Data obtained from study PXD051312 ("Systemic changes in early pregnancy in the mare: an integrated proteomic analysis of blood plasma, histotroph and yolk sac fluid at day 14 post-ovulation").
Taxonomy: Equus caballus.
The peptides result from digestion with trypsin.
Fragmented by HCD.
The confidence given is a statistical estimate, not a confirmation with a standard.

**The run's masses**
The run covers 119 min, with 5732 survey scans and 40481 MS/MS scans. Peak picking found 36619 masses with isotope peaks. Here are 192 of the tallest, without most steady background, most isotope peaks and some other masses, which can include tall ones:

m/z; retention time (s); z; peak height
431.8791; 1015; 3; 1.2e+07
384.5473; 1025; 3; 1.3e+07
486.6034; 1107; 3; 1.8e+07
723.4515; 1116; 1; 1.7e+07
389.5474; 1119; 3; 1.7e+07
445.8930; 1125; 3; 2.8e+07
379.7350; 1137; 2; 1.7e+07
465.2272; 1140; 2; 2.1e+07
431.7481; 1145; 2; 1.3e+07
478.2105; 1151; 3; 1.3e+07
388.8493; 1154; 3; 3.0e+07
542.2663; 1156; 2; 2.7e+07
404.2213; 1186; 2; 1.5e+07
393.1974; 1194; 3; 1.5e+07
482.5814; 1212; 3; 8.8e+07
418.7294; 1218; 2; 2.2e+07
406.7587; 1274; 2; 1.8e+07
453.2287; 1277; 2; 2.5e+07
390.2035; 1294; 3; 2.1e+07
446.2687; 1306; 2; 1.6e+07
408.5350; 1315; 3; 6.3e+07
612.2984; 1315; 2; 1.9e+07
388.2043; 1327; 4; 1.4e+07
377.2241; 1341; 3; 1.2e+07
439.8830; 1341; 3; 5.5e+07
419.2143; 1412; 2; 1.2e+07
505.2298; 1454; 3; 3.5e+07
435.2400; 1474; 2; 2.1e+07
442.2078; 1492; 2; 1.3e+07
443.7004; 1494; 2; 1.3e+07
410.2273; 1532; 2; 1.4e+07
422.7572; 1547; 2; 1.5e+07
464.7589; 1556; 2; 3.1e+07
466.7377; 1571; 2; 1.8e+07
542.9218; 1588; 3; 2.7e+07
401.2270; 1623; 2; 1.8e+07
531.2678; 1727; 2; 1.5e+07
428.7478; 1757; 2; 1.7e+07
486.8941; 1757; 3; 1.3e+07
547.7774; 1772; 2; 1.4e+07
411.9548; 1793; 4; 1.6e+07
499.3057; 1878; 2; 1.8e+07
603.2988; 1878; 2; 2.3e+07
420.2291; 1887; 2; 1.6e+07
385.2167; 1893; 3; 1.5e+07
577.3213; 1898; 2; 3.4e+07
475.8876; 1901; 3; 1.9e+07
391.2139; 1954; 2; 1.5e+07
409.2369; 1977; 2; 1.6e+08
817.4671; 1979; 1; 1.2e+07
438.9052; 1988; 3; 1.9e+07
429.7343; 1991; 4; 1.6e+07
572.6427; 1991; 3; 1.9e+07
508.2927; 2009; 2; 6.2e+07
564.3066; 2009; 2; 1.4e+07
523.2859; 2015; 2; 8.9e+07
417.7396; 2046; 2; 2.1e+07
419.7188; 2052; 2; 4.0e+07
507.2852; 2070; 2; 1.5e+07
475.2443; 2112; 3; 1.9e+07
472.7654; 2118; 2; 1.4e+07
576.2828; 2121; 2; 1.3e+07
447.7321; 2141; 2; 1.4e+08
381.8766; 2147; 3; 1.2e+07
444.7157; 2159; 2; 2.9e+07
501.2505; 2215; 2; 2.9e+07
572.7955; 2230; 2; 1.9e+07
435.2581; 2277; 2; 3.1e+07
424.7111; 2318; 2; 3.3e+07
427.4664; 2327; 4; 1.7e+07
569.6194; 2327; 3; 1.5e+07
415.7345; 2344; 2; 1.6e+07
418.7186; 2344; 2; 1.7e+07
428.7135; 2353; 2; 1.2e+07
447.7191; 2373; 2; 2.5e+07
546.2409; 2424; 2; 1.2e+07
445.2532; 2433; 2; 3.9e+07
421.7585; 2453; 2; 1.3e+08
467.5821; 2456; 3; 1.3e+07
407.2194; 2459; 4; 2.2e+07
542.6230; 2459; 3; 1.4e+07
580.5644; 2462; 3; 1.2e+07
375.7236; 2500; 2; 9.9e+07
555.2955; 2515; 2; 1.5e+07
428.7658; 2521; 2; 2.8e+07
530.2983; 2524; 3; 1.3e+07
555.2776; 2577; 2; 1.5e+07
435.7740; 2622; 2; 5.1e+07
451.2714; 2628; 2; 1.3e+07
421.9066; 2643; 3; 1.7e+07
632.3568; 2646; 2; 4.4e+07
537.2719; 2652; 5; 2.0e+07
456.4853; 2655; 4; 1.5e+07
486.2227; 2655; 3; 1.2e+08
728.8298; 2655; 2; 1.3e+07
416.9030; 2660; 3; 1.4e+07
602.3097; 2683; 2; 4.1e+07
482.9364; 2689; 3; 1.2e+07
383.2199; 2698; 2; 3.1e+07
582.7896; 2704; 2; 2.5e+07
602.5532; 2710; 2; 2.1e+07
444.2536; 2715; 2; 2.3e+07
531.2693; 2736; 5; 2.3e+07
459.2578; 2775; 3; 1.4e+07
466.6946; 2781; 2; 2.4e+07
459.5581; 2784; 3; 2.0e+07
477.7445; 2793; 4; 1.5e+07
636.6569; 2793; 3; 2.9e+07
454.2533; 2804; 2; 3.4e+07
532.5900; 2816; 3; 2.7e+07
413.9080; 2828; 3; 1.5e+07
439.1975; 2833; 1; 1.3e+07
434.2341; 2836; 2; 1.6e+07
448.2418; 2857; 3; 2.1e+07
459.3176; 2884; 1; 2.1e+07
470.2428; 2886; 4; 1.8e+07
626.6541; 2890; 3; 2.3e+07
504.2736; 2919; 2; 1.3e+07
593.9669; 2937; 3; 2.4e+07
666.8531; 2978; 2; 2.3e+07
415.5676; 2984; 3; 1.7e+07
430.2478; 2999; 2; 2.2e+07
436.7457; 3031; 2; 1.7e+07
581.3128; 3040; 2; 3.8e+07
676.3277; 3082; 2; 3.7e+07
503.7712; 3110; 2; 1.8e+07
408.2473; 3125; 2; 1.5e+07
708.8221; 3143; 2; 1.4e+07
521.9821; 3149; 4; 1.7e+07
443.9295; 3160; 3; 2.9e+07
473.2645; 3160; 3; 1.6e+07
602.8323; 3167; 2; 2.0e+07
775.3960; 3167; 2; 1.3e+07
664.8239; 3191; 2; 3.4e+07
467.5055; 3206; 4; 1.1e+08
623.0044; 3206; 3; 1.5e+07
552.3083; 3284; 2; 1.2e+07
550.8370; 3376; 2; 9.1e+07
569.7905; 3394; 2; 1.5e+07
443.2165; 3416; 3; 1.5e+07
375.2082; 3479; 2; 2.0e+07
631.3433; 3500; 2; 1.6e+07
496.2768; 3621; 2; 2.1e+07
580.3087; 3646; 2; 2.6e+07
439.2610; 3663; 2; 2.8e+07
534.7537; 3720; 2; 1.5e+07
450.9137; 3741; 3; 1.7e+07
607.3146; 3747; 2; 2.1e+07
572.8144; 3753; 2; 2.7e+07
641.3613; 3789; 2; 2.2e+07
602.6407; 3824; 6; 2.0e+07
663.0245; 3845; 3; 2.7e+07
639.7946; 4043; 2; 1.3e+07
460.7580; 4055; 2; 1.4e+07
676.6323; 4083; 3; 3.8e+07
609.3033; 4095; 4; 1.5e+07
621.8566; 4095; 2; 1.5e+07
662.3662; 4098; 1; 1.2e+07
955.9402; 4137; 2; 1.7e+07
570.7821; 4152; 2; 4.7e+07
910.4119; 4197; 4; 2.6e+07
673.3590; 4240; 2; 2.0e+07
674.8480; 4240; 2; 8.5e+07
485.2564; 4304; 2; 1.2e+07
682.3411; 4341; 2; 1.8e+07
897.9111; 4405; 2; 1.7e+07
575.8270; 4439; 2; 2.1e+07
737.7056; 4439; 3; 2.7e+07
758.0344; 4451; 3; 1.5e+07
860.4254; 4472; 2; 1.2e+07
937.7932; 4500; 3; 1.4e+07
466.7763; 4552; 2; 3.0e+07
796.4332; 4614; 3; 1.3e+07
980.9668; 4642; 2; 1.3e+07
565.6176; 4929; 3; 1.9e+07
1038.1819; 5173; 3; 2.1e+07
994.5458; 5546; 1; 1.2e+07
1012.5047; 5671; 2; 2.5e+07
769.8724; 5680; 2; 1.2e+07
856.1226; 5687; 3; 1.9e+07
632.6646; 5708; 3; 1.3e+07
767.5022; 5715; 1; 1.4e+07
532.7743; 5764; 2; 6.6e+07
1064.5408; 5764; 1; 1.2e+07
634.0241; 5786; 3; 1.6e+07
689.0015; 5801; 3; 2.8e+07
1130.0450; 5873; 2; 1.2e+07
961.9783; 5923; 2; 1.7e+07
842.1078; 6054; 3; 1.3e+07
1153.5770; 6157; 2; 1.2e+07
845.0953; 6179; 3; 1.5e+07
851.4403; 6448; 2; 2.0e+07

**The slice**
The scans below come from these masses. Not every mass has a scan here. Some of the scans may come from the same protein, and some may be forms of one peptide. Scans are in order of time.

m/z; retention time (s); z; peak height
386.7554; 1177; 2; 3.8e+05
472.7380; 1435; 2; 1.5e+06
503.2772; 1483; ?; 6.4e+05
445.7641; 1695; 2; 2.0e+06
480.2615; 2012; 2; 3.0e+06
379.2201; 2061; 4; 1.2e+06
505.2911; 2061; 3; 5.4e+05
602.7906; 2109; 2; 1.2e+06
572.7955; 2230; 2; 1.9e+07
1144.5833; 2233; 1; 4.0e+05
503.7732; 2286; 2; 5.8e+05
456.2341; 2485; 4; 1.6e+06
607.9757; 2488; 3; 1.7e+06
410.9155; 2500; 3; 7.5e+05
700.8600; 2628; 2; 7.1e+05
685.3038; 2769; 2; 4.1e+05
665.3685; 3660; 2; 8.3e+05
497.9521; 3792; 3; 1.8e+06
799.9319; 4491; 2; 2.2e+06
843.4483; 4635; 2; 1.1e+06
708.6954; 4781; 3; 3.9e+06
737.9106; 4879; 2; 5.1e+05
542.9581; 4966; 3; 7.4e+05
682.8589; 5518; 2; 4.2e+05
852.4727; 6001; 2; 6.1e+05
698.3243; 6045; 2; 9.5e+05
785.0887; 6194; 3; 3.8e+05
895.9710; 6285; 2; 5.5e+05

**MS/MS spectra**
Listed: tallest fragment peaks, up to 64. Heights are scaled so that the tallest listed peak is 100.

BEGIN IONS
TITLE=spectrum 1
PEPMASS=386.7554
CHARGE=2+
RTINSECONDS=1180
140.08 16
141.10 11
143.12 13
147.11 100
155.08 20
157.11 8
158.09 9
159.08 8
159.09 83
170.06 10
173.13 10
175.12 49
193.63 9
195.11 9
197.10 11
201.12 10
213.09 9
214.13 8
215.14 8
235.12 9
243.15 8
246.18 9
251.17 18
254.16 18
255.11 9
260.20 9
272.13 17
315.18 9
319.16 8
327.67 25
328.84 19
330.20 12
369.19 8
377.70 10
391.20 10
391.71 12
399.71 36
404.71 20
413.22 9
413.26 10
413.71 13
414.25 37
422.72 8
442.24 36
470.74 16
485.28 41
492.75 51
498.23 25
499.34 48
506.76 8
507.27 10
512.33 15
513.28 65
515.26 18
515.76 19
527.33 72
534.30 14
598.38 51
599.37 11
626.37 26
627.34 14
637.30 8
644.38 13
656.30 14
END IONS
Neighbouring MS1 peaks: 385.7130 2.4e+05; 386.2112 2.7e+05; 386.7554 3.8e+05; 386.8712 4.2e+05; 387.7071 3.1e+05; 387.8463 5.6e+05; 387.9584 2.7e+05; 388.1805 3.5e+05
Possible peptides:
- GRTVIVK, 90%
Fragment ions: 147.11 [y1] | 246.18 [y2] | 214.13 [b2] | 315.18 [b3] | 414.25 [b4] | 527.33 [b5] | 197.10 [b2-NH3] | 499.34 [a5]

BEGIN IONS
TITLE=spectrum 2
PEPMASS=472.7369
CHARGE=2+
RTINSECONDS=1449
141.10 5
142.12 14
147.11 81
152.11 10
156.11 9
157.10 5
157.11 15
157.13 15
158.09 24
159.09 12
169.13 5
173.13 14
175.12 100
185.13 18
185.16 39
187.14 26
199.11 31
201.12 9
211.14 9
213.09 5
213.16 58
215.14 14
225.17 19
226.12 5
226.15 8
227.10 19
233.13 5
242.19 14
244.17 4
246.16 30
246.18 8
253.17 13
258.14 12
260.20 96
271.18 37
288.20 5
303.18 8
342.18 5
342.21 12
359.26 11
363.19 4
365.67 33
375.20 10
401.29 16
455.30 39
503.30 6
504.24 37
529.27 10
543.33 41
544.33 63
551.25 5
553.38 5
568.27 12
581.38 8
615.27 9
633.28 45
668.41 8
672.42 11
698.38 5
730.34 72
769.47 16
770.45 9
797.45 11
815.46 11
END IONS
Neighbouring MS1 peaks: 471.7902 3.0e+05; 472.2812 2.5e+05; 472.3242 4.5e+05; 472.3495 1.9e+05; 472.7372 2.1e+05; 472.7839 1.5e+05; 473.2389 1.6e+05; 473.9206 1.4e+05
Possible peptides:
- LTPEEEAR, 99%
Fragment ions: 175.12 [y1] | 246.16 [y2] | 375.20 [y3] | 504.24 [y4] | 633.28 [y5] | 730.34 [y6] | 365.67 [y6^2] | 215.14 [b2] | 157.11 [y1-H2O] | 158.09 [y1-NH3] | 615.27 [y5-H2O] | 187.14 [a2]

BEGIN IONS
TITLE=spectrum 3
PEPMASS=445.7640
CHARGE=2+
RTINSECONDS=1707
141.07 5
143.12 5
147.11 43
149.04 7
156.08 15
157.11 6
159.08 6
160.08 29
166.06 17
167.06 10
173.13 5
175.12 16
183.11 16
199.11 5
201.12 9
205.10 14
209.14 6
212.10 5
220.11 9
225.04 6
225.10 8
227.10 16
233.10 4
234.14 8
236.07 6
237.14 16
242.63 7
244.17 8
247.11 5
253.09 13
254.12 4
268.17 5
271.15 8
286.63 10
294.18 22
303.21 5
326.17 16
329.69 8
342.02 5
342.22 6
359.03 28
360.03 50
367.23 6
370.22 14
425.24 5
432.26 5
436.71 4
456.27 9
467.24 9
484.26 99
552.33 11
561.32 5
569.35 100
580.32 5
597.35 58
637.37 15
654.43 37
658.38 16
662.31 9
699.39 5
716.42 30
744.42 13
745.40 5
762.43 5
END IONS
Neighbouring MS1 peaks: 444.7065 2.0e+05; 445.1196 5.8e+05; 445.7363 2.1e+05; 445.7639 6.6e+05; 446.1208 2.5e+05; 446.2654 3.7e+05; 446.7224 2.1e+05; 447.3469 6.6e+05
Possible peptides:
- RNVNIFK, 95%
Fragment ions: 147.11 [y1] | 294.18 [y2] | 271.15 [b2] | 370.22 [b3] | 484.26 [b4] | 242.63 [b4^2] | 597.35 [b5] | 744.42 [b6] | 254.12 [b2-NH3] | 467.24 [b4-NH3] | 580.32 [b5-NH3] | 342.22 [a3] | 456.27 [a4] | 569.35 [a5] | 716.42 [a6]

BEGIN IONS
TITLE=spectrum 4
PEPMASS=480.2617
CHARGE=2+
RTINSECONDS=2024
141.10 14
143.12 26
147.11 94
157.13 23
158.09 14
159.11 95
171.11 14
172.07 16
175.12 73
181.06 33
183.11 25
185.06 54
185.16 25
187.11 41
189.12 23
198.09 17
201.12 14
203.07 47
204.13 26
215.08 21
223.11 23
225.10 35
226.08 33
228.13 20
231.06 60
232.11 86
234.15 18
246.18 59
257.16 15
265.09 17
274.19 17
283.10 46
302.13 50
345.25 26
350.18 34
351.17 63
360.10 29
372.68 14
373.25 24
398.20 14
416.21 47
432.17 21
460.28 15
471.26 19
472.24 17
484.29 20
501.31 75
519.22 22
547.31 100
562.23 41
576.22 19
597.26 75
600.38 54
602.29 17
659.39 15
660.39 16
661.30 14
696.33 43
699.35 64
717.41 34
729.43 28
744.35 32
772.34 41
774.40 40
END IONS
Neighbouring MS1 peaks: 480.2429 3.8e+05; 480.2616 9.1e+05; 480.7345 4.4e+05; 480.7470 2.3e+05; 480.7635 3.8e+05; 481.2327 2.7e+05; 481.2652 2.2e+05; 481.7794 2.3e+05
Possible peptides:
- QNGISDVVK, 99%
Fragment ions: 147.11 [y1] | 246.18 [y2] | 345.25 [y3] | 460.28 [y4] | 547.31 [y5] | 660.39 [y6] | 717.41 [y7] | 225.10 [b2-H2O] | 226.08 [b2-NH3] | 283.10 [b3-NH3] | 597.26 [b6-H2O] | 696.33 [b7-H2O] | 471.26 [prec-H2O^2] | 302.13 [SDV internal]

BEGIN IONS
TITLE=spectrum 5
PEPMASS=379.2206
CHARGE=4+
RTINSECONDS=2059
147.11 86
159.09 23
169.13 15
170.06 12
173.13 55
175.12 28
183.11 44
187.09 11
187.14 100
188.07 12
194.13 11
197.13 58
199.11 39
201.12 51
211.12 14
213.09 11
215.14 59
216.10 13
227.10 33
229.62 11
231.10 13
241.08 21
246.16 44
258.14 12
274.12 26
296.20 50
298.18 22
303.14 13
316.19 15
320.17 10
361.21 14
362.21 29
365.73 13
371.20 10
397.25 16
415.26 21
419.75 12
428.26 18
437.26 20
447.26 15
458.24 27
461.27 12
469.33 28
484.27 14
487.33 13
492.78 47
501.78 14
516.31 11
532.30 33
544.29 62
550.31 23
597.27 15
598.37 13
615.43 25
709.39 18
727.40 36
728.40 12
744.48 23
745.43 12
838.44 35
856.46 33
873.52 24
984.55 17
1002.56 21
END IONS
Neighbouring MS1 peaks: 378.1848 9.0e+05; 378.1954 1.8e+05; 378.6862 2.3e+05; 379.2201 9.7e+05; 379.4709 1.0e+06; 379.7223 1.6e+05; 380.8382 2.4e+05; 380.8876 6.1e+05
Possible peptides:
- VTLTPEEEARLKK, 99%
Fragment ions: 147.11 [y1] | 615.43 [y5] | 744.48 [y6] | 873.52 [y7] | 437.26 [y7^2] | 1002.56 [y8] | 501.78 [y8^2] | 550.31 [y9^2] | 201.12 [b2] | 415.26 [b4] | 428.26 [y7-H2O^2] | 984.55 [y8-H2O] | 492.78 [y8-H2O^2] | 183.11 [b2-H2O] | 296.20 [b3-H2O] | 397.25 [b4-H2O] | 173.13 [a2] | 298.18 [TLT-H2O internal] | 316.19 [TLT internal] | 469.33 [ARLK internal]

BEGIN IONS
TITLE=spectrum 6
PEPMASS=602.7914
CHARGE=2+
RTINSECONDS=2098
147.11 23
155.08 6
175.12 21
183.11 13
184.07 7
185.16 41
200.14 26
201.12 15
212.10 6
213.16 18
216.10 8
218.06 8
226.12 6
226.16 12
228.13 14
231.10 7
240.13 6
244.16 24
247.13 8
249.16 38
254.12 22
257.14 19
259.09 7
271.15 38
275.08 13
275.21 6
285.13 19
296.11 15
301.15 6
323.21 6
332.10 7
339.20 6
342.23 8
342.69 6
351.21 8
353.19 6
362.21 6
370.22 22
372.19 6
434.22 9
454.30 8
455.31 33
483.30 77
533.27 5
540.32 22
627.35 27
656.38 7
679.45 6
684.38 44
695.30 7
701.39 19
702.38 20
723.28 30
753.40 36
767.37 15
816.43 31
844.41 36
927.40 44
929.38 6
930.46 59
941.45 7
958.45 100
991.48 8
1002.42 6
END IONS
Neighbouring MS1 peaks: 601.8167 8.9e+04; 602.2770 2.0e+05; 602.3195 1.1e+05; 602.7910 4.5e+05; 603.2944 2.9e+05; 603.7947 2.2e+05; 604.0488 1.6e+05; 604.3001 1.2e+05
Possible peptides:
- NRVIGSGC(cam)NLD, 99%
Fragment ions: 247.13 [y2] | 271.15 [b2] | 370.22 [b3] | 483.30 [b4] | 540.32 [b5] | 627.35 [b6] | 684.38 [b7] | 342.69 [b7^2] | 844.41 [b8] | 958.45 [b9] | 254.12 [b2-NH3] | 353.19 [b3-NH3] | 342.23 [a3] | 455.31 [a4] | 656.38 [a7] | 930.46 [a9] | 332.10 [GC(cam)N internal]

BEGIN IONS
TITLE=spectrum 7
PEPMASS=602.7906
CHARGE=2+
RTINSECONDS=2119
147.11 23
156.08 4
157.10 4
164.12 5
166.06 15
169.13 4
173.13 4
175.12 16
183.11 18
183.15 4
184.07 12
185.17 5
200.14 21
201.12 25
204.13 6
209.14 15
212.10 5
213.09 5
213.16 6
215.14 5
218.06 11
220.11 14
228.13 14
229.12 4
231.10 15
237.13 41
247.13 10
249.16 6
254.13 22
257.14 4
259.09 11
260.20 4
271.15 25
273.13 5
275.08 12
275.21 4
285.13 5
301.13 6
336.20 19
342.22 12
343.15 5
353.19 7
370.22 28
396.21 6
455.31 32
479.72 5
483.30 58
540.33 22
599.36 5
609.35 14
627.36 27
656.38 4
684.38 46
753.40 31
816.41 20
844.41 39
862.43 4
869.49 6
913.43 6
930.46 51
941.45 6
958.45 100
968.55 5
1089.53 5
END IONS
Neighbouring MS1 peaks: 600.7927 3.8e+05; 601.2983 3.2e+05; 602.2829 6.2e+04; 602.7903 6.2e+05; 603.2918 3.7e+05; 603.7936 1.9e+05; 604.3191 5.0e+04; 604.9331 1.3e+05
The same precursor as scan 6 and at about the same time. The peaks in common include that scan's b3, b4, b5, b6, b7, b8, b9 and y2.
Possible peptides:
- NRVIGSGC(cam)NLD, 99%
Fragment ions: 247.13 [y2] | 271.15 [b2] | 370.22 [b3] | 483.30 [b4] | 540.33 [b5] | 627.36 [b6] | 684.38 [b7] | 844.41 [b8] | 958.45 [b9] | 479.72 [b9^2] | 229.12 [y2-H2O] | 254.13 [b2-NH3] | 353.19 [b3-NH3] | 609.35 [b6-H2O] | 342.22 [a3] | 455.31 [a4] | 599.36 [a6] | 656.38 [a7] | 816.41 [a8] | 930.46 [a9] | 185.17 [VI-CO internal] | 200.14 [NL-CO internal] | 213.16 [VI internal] | 218.06 [GC(cam) internal] | 228.13 [NL internal] | 275.08 [C(cam)N internal]

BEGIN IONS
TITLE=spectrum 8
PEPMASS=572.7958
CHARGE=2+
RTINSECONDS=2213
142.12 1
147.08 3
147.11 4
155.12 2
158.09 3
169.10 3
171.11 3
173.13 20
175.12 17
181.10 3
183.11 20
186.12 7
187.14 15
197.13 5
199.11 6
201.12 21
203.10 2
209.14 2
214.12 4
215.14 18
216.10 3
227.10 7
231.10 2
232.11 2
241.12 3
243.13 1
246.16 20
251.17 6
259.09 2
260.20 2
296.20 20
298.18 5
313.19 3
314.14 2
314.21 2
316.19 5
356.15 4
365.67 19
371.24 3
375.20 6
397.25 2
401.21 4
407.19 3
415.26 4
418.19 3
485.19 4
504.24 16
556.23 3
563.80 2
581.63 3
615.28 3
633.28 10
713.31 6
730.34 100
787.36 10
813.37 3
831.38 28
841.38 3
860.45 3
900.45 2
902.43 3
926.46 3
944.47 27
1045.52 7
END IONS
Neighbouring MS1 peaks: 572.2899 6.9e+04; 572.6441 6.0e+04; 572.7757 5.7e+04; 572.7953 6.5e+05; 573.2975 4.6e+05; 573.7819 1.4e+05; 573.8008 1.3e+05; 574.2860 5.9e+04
Compared with scan 2, this peptide measures about 200.12 Da heavier. The peaks in common include scan 2's y1, y2, y3, y4, y5, y6 and y6^2. Shifted by that mass: that scan's b2 to 415.26 (b4 here).
Possible peptides:
- VTLTPEEEAR, 99%
Fragment ions: 175.12 [y1] | 246.16 [y2] | 375.20 [y3] | 504.24 [y4] | 633.28 [y5] | 730.34 [y6] | 365.67 [y6^2] | 831.38 [y7] | 944.47 [y8] | 1045.52 [y9] | 201.12 [b2] | 314.21 [b3] | 415.26 [b4] | 158.09 [y1-NH3] | 615.28 [y5-H2O] | 713.31 [y6-NH3] | 813.37 [y7-H2O] | 407.19 [y7-H2O^2] | 926.46 [y8-H2O] | 183.11 [b2-H2O] | 296.20 [b3-H2O] | 397.25 [b4-H2O] | 173.13 [a2] | 171.11 [TP-CO internal] | 181.10 [TP-H2O internal] | 187.14 [TL-CO internal] | 197.13 [TL-H2O internal] | 199.11 [TP internal] | 215.14 [TL internal] | 227.10 [PE internal] | 231.10 [EE-CO internal] | 259.09 [EE internal] | 298.18 [TLT-H2O internal] | 316.19 [TLT internal] | 356.15 [PEE internal] | 485.19 [PEEE internal] | 556.23 [PEEEA internal]

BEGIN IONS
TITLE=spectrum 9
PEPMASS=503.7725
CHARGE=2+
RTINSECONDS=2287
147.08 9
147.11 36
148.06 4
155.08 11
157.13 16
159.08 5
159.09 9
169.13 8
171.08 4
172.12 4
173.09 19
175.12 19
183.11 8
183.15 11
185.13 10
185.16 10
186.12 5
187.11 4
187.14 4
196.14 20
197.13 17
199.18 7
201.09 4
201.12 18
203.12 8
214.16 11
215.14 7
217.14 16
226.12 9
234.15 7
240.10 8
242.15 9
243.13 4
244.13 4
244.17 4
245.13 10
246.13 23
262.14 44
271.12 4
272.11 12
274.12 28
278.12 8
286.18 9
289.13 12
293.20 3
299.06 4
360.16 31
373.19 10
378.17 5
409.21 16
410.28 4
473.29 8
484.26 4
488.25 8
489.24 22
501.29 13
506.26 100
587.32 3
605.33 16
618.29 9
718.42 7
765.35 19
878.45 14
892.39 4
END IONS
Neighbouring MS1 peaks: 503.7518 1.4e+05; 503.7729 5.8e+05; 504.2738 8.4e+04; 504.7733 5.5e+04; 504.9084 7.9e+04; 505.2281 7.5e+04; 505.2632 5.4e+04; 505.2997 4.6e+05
Possible peptides:
- KC(cam)IVPFDK, 99%
Fragment ions: 147.11 [y1] | 262.14 [y2] | 409.21 [y3] | 506.26 [y4] | 605.33 [y5] | 718.42 [y6] | 878.45 [y7] | 289.13 [b2] | 501.29 [b4] | 244.13 [y2-H2O] | 488.25 [y4-H2O] | 587.32 [y5-H2O] | 271.12 [b2-H2O] | 272.11 [b2-NH3] | 484.26 [b4-NH3] | 473.29 [a4] | 360.16 [PFD internal] | 373.19 [C(cam)IV internal]

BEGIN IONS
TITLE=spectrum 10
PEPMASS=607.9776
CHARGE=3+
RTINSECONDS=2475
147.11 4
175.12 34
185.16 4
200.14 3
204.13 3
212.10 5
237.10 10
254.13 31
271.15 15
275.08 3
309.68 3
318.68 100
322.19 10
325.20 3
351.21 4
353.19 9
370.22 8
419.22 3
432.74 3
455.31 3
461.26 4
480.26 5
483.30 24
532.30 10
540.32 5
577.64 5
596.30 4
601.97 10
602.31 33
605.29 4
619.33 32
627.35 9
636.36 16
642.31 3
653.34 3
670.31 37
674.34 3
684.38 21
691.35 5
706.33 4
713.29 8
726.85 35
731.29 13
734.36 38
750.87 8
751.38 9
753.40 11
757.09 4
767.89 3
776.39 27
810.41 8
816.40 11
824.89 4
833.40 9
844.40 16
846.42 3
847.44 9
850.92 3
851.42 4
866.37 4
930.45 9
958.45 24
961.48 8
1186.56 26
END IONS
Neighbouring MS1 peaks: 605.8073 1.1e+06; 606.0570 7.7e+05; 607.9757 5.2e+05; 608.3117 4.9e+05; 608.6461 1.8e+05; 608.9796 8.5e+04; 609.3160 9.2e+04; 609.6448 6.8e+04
Against scan 6, this peptide measures about 617.34 Da heavier. Recurring here: that scan's b2, b3, b4, b5, b6, b7, b8 and b9.
Possible peptides:
- NRVIGSGC(cam)NLDSARFR, 99%
Fragment ions: 175.12 [y1] | 322.19 [y2] | 636.36 [y5] | 318.68 [y5^2] | 751.38 [y6] | 432.74 [y7^2] | 670.31 [y12^2] | 726.85 [y13^2] | 776.39 [y14^2] | 271.15 [b2] | 370.22 [b3] | 483.30 [b4] | 540.32 [b5] | 627.35 [b6] | 684.38 [b7] | 844.40 [b8] | 958.45 [b9] | 1186.56 [b11] | 750.87 [b14^2] | 461.26 [y3-NH3] | 532.30 [y4-NH3] | 619.33 [y5-NH3] | 309.68 [y5-H2O^2] | 734.36 [y6-NH3] | 847.44 [y7-NH3] | 961.48 [y8-NH3] | 767.89 [y14-NH3^2] | 254.13 [b2-NH3] | 353.19 [b3-NH3] | 455.31 [a4] | 930.45 [a9] | 601.97 [prec-H2O^3] | 602.31 [prec-NH3^3] | 275.08 [C(cam)N internal]

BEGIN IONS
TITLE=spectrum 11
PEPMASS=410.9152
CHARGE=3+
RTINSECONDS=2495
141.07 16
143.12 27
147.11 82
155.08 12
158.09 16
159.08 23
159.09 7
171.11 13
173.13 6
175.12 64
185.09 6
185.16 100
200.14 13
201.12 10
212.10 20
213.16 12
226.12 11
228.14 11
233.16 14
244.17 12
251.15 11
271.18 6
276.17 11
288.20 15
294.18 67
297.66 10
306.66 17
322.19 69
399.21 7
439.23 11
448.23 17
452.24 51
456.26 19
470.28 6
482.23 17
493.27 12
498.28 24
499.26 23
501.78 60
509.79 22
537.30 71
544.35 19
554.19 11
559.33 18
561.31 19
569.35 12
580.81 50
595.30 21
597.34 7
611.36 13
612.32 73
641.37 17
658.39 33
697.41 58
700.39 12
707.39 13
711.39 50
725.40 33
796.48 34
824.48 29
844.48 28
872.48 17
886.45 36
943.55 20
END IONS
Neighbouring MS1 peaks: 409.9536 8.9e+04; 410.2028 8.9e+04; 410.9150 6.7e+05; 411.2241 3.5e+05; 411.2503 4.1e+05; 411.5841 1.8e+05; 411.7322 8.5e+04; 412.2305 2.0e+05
Against scan 3, this peptide measures about 340.21 Da heavier. Recurring here: that scan's y1 and y2. Shifted by that mass: scan 3's b2 to 611.36 (b5 here), b4 to 824.48 (b7 here).
Possible peptides:
- LVQRNVNIFK, 98%
Fragment ions: 147.11 [y1] | 294.18 [y2] | 509.79 [y8^2] | 559.33 [y9^2] | 213.16 [b2] | 611.36 [b5] | 824.48 [b7] | 276.17 [y2-H2O] | 185.16 [a2] | 796.48 [a7] | 399.21 [QRN internal] | 498.28 [VQRN internal]

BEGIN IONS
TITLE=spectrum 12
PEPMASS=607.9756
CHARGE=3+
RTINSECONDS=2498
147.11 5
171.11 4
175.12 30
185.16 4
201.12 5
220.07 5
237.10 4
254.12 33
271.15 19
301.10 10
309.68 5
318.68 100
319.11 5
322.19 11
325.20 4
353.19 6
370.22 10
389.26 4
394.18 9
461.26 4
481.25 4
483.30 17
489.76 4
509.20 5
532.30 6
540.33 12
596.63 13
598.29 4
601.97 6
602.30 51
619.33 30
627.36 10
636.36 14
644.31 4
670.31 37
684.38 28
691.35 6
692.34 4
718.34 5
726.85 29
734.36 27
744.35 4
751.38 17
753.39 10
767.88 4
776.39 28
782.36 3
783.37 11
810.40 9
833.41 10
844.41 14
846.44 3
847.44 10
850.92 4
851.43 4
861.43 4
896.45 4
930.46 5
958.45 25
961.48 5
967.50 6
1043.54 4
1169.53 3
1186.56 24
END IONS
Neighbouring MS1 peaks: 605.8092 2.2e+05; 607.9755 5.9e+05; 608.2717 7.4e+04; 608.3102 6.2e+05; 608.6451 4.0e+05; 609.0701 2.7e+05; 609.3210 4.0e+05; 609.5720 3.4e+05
The same precursor as scan 10 and at about the same time. The peaks in common include scan 10's y1, y2, y5, y5^2, y6, y12^2, y13^2 and y14^2.
Possible peptides:
- NRVIGSGC(cam)NLDSARFR, 99%
Fragment ions: 175.12 [y1] | 322.19 [y2] | 636.36 [y5] | 318.68 [y5^2] | 751.38 [y6] | 489.76 [y8^2] | 598.29 [y10^2] | 670.31 [y12^2] | 726.85 [y13^2] | 776.39 [y14^2] | 271.15 [b2] | 370.22 [b3] | 483.30 [b4] | 540.33 [b5] | 627.36 [b6] | 684.38 [b7] | 844.41 [b8] | 958.45 [b9] | 1186.56 [b11] | 461.26 [y3-NH3] | 532.30 [y4-NH3] | 619.33 [y5-NH3] | 309.68 [y5-H2O^2] | 734.36 [y6-NH3] | 847.44 [y7-NH3] | 961.48 [y8-NH3] | 481.25 [y8-NH3^2] | 718.34 [y13-NH3^2] | 767.88 [y14-NH3^2] | 254.12 [b2-NH3] | 353.19 [b3-NH3] | 1169.53 [b11-NH3] | 930.46 [a9] | 601.97 [prec-H2O^3] | 602.30 [prec-NH3^3] | 171.11 [IG internal]

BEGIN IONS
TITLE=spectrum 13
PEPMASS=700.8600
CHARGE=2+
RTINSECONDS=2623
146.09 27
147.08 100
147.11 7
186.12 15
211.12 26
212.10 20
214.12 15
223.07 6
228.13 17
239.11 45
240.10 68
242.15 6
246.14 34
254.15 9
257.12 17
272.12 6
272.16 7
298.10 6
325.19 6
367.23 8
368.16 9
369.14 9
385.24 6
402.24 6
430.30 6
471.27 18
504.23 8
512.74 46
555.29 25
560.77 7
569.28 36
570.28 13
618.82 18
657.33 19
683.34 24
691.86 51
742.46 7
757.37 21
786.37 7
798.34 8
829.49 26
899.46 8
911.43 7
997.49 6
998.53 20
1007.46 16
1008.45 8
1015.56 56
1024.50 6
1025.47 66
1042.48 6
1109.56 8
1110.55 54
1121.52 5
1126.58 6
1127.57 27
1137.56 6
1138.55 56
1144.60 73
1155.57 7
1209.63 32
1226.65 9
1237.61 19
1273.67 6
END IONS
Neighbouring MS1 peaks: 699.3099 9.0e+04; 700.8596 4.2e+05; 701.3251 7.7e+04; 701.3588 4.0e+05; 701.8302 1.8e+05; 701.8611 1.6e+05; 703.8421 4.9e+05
Possible peptides:
- QQEGESRLNLVQ, 99%
Fragment ions: 147.08 [y1] | 246.14 [y2] | 742.46 [y6] | 829.49 [y7] | 1015.56 [y9] | 1144.60 [y10] | 257.12 [b2] | 1042.48 [b9] | 1155.57 [b10] | 228.13 [y2-H2O] | 998.53 [y9-NH3] | 1126.58 [y10-H2O] | 1127.57 [y10-NH3] | 239.11 [b2-H2O] | 240.10 [b2-NH3] | 368.16 [b3-H2O] | 369.14 [b3-NH3] | 798.34 [b7-NH3] | 911.43 [b8-NH3] | 1025.47 [b9-NH3] | 512.74 [b9-H2O^2] | 1137.56 [b10-H2O] | 1138.55 [b10-NH3] | 569.28 [b10-H2O^2] | 1237.61 [b11-NH3] | 618.82 [b11-H2O^2] | 691.86 [prec-H2O^2] | 471.27 [SRLN internal]

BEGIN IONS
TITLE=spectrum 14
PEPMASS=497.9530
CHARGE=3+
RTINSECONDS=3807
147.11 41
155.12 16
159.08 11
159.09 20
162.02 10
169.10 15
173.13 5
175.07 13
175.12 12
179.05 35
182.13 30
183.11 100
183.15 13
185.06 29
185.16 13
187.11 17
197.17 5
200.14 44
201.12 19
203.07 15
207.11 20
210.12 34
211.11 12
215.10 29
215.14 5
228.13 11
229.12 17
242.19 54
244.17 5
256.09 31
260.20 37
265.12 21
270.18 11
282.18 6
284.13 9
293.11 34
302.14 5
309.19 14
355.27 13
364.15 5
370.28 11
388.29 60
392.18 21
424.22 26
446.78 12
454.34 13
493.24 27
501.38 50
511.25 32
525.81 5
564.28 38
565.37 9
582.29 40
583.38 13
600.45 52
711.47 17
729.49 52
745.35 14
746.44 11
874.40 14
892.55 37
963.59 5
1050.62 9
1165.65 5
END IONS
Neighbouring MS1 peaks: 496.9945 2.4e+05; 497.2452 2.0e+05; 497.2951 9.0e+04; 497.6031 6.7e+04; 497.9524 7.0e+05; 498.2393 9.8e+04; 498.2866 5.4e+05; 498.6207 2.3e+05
Possible peptides:
- QVVDSAYEVIKLK, 99%
Fragment ions: 147.11 [y1] | 260.20 [y2] | 388.29 [y3] | 501.38 [y4] | 600.45 [y5] | 729.49 [y6] | 892.55 [y7] | 446.78 [y7^2] | 963.59 [y8] | 1050.62 [y9] | 525.81 [y9^2] | 1165.65 [y10] | 228.13 [b2] | 242.19 [y2-H2O] | 370.28 [y3-H2O] | 711.47 [y6-H2O] | 210.12 [b2-H2O] | 211.11 [b2-NH3] | 309.19 [b3-H2O] | 424.22 [b4-H2O] | 511.25 [b5-H2O] | 582.29 [b6-H2O] | 745.35 [b7-H2O] | 874.40 [b8-H2O] | 200.14 [a2] | 159.08 [SA internal] | 175.07 [DS-CO internal] | 185.06 [DS-H2O internal] | 187.11 [VD-CO internal] | 201.12 [EV-CO internal] | 203.07 [DS internal] | 215.10 [VD internal] | 229.12 [EV internal] | 265.12 [YE-CO internal] | 284.13 [VDS-H2O internal] | 293.11 [YE internal] | 302.14 [VDS internal] | 355.27 [IKL internal] | 364.15 [AYE internal] | 392.18 [YEV internal] | 454.34 [VIKL internal]

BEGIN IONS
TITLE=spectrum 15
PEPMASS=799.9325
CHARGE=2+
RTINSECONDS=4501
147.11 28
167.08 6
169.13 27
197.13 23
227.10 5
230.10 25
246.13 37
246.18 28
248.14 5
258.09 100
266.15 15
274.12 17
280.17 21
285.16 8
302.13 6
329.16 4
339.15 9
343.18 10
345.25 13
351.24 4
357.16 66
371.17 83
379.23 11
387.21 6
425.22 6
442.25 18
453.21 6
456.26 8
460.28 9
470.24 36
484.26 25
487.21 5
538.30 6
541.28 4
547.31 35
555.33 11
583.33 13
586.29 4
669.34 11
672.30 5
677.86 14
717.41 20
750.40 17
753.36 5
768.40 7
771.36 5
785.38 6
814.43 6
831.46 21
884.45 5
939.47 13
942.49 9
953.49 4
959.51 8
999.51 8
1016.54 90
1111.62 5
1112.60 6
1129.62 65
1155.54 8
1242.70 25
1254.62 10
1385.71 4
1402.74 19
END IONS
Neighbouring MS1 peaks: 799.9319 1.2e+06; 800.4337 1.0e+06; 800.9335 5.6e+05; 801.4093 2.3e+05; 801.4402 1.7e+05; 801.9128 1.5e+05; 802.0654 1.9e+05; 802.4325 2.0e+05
Against scan 4, the neutral mass is about 639.34 Da heavier. Shared peaks include that scan's y1, y2, y3, y4, y5 and y7.
Possible peptides:
- VPC(cam)ILGQNGISDVVK, 99%
Fragment ions: 147.11 [y1] | 246.18 [y2] | 345.25 [y3] | 460.28 [y4] | 547.31 [y5] | 717.41 [y7] | 831.46 [y8] | 959.51 [y9] | 1016.54 [y10] | 1129.62 [y11] | 1242.70 [y12] | 1402.74 [y13] | 750.40 [y14^2] | 197.13 [b2] | 357.16 [b3] | 470.24 [b4] | 583.33 [b5] | 939.47 [b9] | 1254.62 [b12] | 814.43 [y8-NH3] | 942.49 [y9-NH3] | 999.51 [y10-NH3] | 1111.62 [y11-H2O] | 1112.60 [y11-NH3] | 1385.71 [y13-NH3] | 339.15 [b3-H2O] | 169.13 [a2] | 329.16 [a3] | 442.25 [a4] | 555.33 [a5] | 230.10 [PC(cam)-CO internal] | 246.13 [C(cam)I-CO internal] | 258.09 [PC(cam) internal] | 274.12 [C(cam)I internal] | 285.16 [NGI internal] | 302.13 [SDV internal] | 371.17 [PC(cam)I internal] | 387.21 [C(cam)IL internal] | 484.26 [PC(cam)IL internal] | 541.28 [PC(cam)ILG internal] | 669.34 [PC(cam)ILGQ internal]

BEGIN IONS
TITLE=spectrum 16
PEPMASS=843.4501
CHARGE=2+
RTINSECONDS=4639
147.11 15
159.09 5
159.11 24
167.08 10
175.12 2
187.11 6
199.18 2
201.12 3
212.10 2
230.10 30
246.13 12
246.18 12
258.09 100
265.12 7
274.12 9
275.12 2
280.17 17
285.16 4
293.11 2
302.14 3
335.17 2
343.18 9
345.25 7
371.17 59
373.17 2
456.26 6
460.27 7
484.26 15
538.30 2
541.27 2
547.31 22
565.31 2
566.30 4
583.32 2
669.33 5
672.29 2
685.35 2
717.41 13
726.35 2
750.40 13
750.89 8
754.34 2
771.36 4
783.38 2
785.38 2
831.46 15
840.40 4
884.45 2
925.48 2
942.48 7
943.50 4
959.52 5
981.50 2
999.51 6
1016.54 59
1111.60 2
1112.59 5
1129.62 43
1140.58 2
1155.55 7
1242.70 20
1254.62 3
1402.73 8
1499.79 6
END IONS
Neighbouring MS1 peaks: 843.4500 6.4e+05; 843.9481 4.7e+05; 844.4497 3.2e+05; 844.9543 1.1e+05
Against scan 15, this peptide measures about 87.04 Da heavier. The peaks in common include that scan's y7, y8, y9, y10, y11, y12, y13 and y14^2.
Possible peptides:
- SVPC(cam)ILGQNGISDVVK, 99%
Fragment ions: 147.11 [y1] | 246.18 [y2] | 345.25 [y3] | 460.27 [y4] | 547.31 [y5] | 717.41 [y7] | 831.46 [y8] | 959.52 [y9] | 1016.54 [y10] | 1129.62 [y11] | 1242.70 [y12] | 1402.73 [y13] | 1499.79 [y14] | 750.40 [y14^2] | 187.11 [b2] | 942.48 [y9-NH3] | 999.51 [y10-NH3] | 1112.59 [y11-NH3] | 159.11 [a2] | 201.12 [IS internal] | 230.10 [PC(cam)-CO internal] | 246.13 [C(cam)I-CO internal] | 258.09 [PC(cam) internal] | 274.12 [C(cam)I internal] | 285.16 [NGI internal] | 302.14 [SDV internal] | 371.17 [PC(cam)I internal] | 373.17 [GISD internal] | 484.26 [PC(cam)IL internal] | 669.33 [PC(cam)ILGQ internal]

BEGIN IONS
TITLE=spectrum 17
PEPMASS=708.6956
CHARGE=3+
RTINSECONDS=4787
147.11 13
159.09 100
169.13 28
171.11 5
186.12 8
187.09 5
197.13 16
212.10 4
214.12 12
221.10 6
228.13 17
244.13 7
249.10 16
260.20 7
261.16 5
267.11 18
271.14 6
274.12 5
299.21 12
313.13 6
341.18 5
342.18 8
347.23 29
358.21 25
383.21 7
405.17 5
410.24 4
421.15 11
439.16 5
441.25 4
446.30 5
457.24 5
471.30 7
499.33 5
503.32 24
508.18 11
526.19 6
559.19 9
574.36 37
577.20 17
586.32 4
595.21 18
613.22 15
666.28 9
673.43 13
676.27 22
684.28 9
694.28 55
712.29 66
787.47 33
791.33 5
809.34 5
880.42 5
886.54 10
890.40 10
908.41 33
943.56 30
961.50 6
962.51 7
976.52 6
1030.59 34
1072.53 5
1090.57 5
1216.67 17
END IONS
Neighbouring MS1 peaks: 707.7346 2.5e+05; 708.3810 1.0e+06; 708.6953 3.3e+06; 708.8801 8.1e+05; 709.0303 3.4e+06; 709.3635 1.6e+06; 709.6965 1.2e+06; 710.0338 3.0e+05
Possible peptides:
- EHGDSSVPVWSGVNVAGVSLK, 99%
Fragment ions: 147.11 [y1] | 260.20 [y2] | 347.23 [y3] | 446.30 [y4] | 503.32 [y5] | 574.36 [y6] | 673.43 [y7] | 787.47 [y8] | 886.54 [y9] | 943.56 [y10] | 1030.59 [y11] | 1216.67 [y12] | 267.11 [b2] | 439.16 [b4] | 526.19 [b5] | 613.22 [b6] | 712.29 [b7] | 809.34 [b8] | 405.17 [b8^2] | 908.41 [b9] | 249.10 [b2-H2O] | 421.15 [b4-H2O] | 508.18 [b5-H2O] | 595.21 [b6-H2O] | 694.28 [b7-H2O] | 791.33 [b8-H2O] | 890.40 [b9-H2O] | 880.42 [b18-H2O^2] | 169.13 [VP-CO internal] | 171.11 [VA internal] | 186.12 [VN-CO internal] | 197.13 [VP internal] | 214.12 [VN internal] | 228.13 [VAG internal] | 244.13 [SGV internal] | 271.14 [GVN internal] | 274.12 [WS internal] | 342.18 [NVAG internal] | 383.21 [PVW internal] | 159.09 [immonium W]

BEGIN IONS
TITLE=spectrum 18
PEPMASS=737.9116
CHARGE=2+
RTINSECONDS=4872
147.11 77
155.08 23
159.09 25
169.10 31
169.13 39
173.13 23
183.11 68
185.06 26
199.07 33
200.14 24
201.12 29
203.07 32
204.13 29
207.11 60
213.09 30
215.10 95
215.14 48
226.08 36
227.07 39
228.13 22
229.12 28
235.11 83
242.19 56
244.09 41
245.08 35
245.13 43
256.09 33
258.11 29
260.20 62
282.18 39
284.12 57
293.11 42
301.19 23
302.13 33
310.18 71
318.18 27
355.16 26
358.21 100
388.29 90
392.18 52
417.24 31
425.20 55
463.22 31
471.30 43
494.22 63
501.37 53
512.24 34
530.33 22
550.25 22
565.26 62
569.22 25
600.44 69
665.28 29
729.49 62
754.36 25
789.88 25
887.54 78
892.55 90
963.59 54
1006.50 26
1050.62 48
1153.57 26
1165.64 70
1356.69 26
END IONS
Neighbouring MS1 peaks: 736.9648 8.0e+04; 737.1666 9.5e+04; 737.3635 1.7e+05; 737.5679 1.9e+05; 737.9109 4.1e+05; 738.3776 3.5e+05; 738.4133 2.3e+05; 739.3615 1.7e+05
Relative to scan 14, the neutral mass is about 17.03 Da lighter. The peaks in common include scan 14's y3, y4, y5, y6, y7, y8, y9 and y10.
Possible peptides:
- (pyro)-QVVDSAYEVIKLK, 99%
Fragment ions: 147.11 [y1] | 260.20 [y2] | 388.29 [y3] | 501.37 [y4] | 600.44 [y5] | 729.49 [y6] | 892.55 [y7] | 963.59 [y8] | 1050.62 [y9] | 1165.64 [y10] | 310.18 [b3] | 425.20 [b4] | 512.24 [b5] | 242.19 [y2-H2O] | 494.22 [b5-H2O] | 565.26 [b6-H2O] | 183.11 [a2] | 282.18 [a3] | 284.12 [VDS-H2O internal] | 302.13 [VDS internal] | 392.18 [YEV internal] | 463.22 [AYEV internal]

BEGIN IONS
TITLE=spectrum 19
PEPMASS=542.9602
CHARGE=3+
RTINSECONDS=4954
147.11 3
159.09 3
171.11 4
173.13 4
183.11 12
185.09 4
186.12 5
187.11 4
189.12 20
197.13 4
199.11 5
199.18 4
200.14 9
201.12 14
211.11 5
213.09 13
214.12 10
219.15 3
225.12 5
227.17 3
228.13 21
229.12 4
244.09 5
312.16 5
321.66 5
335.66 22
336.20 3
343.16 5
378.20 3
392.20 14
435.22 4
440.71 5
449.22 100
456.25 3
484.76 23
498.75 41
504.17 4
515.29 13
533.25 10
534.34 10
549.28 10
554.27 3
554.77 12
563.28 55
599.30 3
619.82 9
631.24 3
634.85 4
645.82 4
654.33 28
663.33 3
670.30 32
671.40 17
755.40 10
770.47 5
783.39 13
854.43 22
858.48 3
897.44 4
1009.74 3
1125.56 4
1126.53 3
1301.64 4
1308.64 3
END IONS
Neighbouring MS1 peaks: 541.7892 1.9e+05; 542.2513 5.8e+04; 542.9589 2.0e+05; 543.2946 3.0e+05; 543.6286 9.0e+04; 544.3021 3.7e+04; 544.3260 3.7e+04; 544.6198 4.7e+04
Possible peptides:
- RDFNHINVELSLLG, 99%
Fragment ions: 189.12 [y2] | 533.25 [b4] | 670.30 [b5] | 335.66 [b5^2] | 783.39 [b6] | 392.20 [b6^2] | 897.44 [b7] | 449.22 [b7^2] | 498.75 [b8^2] | 563.28 [b9^2] | 619.82 [b10^2] | 663.33 [b11^2] | 171.11 [y2-H2O] | 440.71 [b7-NH3^2] | 554.27 [b9-H2O^2] | 554.77 [b9-NH3^2] | 1308.64 [b11-NH3] | 654.33 [b11-H2O^2] | 755.40 [a6] | 173.13 [LS-CO internal] | 183.11 [LS-H2O internal] | 186.12 [NV-CO internal] | 199.18 [LL-CO internal] | 200.14 [IN-CO internal] | 201.12 [LS internal] | 211.11 [VE-H2O internal] | 214.12 [NV internal] | 227.17 [LL internal] | 228.13 [IN internal] | 229.12 [VE internal] | 343.16 [NVE internal] | 456.25 [INVE internal]

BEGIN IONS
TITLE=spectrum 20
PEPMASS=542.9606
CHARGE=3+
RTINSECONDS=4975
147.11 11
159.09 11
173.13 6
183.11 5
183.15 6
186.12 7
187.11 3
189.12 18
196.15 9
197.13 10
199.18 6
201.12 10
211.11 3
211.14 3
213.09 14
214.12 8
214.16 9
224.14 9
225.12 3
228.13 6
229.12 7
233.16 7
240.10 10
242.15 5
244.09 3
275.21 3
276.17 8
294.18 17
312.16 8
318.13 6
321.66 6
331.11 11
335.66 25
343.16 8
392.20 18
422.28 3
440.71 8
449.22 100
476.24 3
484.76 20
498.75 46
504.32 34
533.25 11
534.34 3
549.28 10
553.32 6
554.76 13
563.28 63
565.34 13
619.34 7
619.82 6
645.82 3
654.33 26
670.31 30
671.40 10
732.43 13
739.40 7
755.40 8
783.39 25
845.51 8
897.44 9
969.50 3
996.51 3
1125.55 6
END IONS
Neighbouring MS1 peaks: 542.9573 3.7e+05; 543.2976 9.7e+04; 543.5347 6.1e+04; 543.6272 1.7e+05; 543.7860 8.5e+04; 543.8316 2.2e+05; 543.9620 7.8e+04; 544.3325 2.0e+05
The same precursor as scan 19 and at about the same time. Shared peaks include that scan's b6, b6^2, b7, b7^2, b8^2, b9^2, b10^2 and y2.
Possible peptides:
- RDFNHINVELSLLG, 99%
Fragment ions: 189.12 [y2] | 533.25 [b4] | 670.31 [b5] | 335.66 [b5^2] | 783.39 [b6] | 392.20 [b6^2] | 897.44 [b7] | 449.22 [b7^2] | 996.51 [b8] | 498.75 [b8^2] | 1125.55 [b9] | 563.28 [b9^2] | 619.82 [b10^2] | 440.71 [b7-NH3^2] | 554.76 [b9-NH3^2] | 654.33 [b11-H2O^2] | 755.40 [a6] | 173.13 [LS-CO internal] | 183.11 [LS-H2O internal] | 186.12 [NV-CO internal] | 201.12 [LS internal] | 211.11 [VE-H2O internal] | 214.12 [NV internal] | 228.13 [IN internal] | 229.12 [VE internal] | 343.16 [NVE internal]

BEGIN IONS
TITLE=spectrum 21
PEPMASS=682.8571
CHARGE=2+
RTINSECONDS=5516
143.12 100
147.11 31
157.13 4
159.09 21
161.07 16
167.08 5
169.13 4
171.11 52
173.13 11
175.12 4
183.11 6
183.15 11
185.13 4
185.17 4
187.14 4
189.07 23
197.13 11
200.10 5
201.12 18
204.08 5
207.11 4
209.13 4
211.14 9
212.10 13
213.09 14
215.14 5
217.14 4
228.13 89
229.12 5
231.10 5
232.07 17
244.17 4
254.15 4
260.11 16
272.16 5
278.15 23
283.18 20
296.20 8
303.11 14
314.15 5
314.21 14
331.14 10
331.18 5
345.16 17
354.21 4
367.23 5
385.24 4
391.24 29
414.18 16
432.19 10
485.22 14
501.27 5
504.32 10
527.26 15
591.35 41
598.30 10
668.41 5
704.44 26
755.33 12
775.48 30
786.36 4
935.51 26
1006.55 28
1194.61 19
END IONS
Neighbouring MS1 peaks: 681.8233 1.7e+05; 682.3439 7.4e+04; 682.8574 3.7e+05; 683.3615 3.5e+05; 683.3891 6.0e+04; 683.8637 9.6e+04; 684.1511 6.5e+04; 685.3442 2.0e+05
Possible peptides:
- AVGMAC(cam)AISILMK, 99%
Fragment ions: 147.11 [y1] | 278.15 [y2] | 391.24 [y3] | 504.32 [y4] | 591.35 [y5] | 704.44 [y6] | 775.48 [y7] | 935.51 [y8] | 1006.55 [y9] | 1194.61 [y11] | 171.11 [b2] | 228.13 [b3] | 143.12 [a2] | 157.13 [AI-CO internal] | 161.07 [GM-CO internal] | 173.13 [IS-CO internal] | 183.11 [IS-H2O internal] | 185.13 [AI internal] | 189.07 [GM internal] | 201.12 [IS internal] | 204.08 [AC(cam)-CO internal] | 232.07 [AC(cam) internal] | 254.15 [AIS-H2O internal] | 260.11 [GMA internal] | 272.16 [AIS internal] | 296.20 [ISI-H2O internal] | 303.11 [AC(cam)A internal] | 314.21 [ISI internal] | 345.16 [C(cam)AI internal] | 385.24 [AISI internal] | 432.19 [C(cam)AIS internal]

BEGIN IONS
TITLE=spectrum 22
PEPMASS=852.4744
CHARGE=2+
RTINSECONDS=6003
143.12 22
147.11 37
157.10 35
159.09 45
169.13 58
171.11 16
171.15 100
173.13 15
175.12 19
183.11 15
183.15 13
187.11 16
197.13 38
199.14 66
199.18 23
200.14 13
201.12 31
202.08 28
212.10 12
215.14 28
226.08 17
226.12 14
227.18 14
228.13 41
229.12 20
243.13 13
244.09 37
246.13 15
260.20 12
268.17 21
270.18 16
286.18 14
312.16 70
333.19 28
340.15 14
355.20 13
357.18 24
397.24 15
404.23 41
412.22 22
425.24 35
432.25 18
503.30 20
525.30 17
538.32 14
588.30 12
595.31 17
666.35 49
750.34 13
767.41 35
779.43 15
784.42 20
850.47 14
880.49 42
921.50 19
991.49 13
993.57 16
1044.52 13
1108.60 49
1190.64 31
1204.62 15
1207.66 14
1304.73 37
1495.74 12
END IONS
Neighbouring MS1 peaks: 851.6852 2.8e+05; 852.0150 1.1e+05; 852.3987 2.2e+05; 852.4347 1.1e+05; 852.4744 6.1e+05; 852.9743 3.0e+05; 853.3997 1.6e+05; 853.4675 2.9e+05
Possible peptides:
- VVSNPVDILTYVAWK, 99%
Fragment ions: 147.11 [y1] | 333.19 [y2] | 404.23 [y3] | 503.30 [y4] | 767.41 [y6] | 880.49 [y7] | 1108.60 [y9] | 1207.66 [y10] | 1304.73 [y11] | 199.14 [b2] | 286.18 [b3] | 1190.64 [y10-NH3] | 268.17 [b3-H2O] | 171.15 [a2] | 312.16 [PVD internal] | 425.24 [PVDI internal] | 538.32 [PVDIL internal] | 159.09 [immonium W]

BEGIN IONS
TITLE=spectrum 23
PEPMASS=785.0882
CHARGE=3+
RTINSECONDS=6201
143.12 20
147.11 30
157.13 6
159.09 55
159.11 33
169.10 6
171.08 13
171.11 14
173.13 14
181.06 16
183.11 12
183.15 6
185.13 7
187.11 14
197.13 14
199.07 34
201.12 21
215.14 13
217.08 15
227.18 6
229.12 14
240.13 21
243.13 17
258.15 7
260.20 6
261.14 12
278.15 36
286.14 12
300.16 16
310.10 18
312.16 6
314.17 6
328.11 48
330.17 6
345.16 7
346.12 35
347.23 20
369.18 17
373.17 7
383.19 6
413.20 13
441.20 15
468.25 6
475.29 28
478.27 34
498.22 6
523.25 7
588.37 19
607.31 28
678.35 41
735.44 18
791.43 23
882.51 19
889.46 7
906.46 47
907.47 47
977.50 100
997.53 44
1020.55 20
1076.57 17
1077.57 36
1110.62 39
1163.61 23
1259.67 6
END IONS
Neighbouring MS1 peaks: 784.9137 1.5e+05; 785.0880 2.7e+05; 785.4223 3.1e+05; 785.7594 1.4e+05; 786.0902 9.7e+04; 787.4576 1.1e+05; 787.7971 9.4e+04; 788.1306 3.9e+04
Possible peptides:
- LKGYTSWAIGLSVADLAESIMK, 99%
Fragment ions: 147.11 [y1] | 278.15 [y2] | 478.27 [y4] | 607.31 [y5] | 678.35 [y6] | 791.43 [y7] | 906.46 [y8] | 977.50 [y9] | 1076.57 [y10] | 1163.61 [y11] | 907.47 [b8] | 1020.55 [b9] | 1077.57 [b10] | 889.46 [b8-H2O] | 1259.67 [b12-H2O] | 143.12 [IG-CO internal] | 157.13 [AI-CO internal] | 159.11 [SV-CO internal] | 169.10 [SV-H2O internal] | 171.11 [IG internal] | 173.13 [LS-CO internal] | 183.11 [LS-H2O internal] | 185.13 [AI internal] | 187.11 [SV internal] | 201.12 [LS internal] | 229.12 [DL internal] | 240.13 [GLS-H2O internal] | 258.15 [GLS internal] | 286.14 [VAD internal] | 300.16 [ADL internal] | 312.16 [ESI-H2O internal] | 314.17 [LAE internal] | 330.17 [ESI internal] | 345.16 [SWA internal] | 159.09 [immonium W]
Apparently also in the isolation window: ESEIIDFFLGASLK (2+, m/z 784.91): 217.08 [b2] | 260.20 [y2] | 346.12 [b3] | 347.23 [y3] | 475.29 [y5] | 588.37 [y6] | 735.44 [y7] | 882.51 [y8] | 997.53 [y9] | 1110.62 [y10]

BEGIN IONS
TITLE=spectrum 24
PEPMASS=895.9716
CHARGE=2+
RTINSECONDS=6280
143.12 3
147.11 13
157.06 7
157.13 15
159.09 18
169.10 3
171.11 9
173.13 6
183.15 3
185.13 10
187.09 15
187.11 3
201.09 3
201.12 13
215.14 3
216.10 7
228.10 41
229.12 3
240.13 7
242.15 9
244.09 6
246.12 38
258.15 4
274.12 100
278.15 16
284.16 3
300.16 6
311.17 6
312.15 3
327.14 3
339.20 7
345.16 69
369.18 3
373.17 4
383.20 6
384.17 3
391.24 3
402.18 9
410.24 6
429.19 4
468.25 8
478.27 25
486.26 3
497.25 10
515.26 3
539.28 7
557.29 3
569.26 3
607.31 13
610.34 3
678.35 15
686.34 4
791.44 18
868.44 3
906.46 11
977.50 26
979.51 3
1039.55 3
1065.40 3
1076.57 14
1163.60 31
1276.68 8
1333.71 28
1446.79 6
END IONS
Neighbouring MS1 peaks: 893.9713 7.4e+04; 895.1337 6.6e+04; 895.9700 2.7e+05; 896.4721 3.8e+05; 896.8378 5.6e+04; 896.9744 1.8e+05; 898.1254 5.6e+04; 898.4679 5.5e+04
Relative to scan 23, this peptide measures about 562.31 Da lighter. The peaks in common include scan 23's y4, y5, y6, y7, y8, y9, y10 and y11. Shifted by that mass: scan 23's b8 to 345.16 (b3 here), b10 to 515.26 (b5 here).
Possible peptides:
- SWAIGLSVADLAESIMK, 99%
Fragment ions: 147.11 [y1] | 278.15 [y2] | 391.24 [y3] | 478.27 [y4] | 607.31 [y5] | 678.35 [y6] | 791.44 [y7] | 906.46 [y8] | 977.50 [y9] | 1076.57 [y10] | 1163.60 [y11] | 1276.68 [y12] | 1333.71 [y13] | 1446.79 [y14] | 274.12 [b2] | 345.16 [b3] | 515.26 [b5] | 327.14 [b3-H2O] | 497.25 [b5-H2O] | 610.34 [b6-H2O] | 246.12 [a2] | 143.12 [IG-CO internal] | 157.13 [AI-CO internal] | 169.10 [SV-H2O internal] | 171.11 [IG internal] | 173.13 [LS-CO internal] | 185.13 [AI internal] | 187.11 [SV internal] | 201.09 [AE internal] | 201.12 [LS internal] | 229.12 [DL internal] | 240.13 [GLS-H2O internal] | 242.15 [AIG internal] | 258.15 [GLS internal] | 300.16 [ADL internal] | 373.17 [SVAD internal] | 429.19 [DLAE internal] | 159.09 [immonium W]

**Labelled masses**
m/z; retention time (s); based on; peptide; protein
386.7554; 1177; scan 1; GRTVIVK; RPL9
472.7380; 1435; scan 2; LTPEEEAR; LDHA
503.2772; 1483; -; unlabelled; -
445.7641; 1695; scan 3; RNVNIFK; LDHA
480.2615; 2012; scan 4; QNGISDVVK; LDHA
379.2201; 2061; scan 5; VTLTPEEEARLKK; LDHA
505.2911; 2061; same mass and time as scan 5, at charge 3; VTLTPEEEARLKK; LDHA
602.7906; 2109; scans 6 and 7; NRVIGSGC(cam)NLD; LDHA
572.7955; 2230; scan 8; VTLTPEEEAR; LDHA
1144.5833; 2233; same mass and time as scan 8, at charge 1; VTLTPEEEAR; LDHA
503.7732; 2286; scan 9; KC(cam)IVPFDK; SLIRP
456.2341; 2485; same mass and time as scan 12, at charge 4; NRVIGSGC(cam)NLDSARFR; LDHA
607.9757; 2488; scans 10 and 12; NRVIGSGC(cam)NLDSARFR; LDHA
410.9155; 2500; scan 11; LVQRNVNIFK; LDHA
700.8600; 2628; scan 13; QQEGESRLNLVQ; LDHA
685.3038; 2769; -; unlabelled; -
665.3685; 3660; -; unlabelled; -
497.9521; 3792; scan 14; QVVDSAYEVIKLK; LDHA
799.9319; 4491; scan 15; VPC(cam)ILGQNGISDVVK; LDHA
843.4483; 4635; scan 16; SVPC(cam)ILGQNGISDVVK; LDHA
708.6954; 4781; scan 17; EHGDSSVPVWSGVNVAGVSLK; LDHA
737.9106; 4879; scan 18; (pyro)-QVVDSAYEVIKLK; LDHA
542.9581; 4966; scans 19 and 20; RDFNHINVELSLLG; RPL9
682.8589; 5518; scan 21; AVGMAC(cam)AISILMK; LDHA
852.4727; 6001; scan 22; VVSNPVDILTYVAWK; LDHA
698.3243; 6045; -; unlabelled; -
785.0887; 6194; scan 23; LKGYTSWAIGLSVADLAESIMK; LDHA
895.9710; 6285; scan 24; SWAIGLSVADLAESIMK; LDHA

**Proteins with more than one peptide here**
- Scans 1, 19 and 20: 2 peptides of Large ribosomal subunit protein uL6 (RPL9, F6YIK2). These scans cover residues 22-28 and 36-49 of its 192 residues.
- Scans 2, 3, 4, 5, 6, 7, 8, 10, 11, 12, 13, 14, 15, 16, 17, 18, 21, 22, 23 and 24: 17 peptides of L-lactate dehydrogenase (LDHA, A0A9L0S7B8). These scans cover residues 124-136, 194-212, 229-243, 250-265, 286-306, 327-359 and 384-412 of its 426 residues.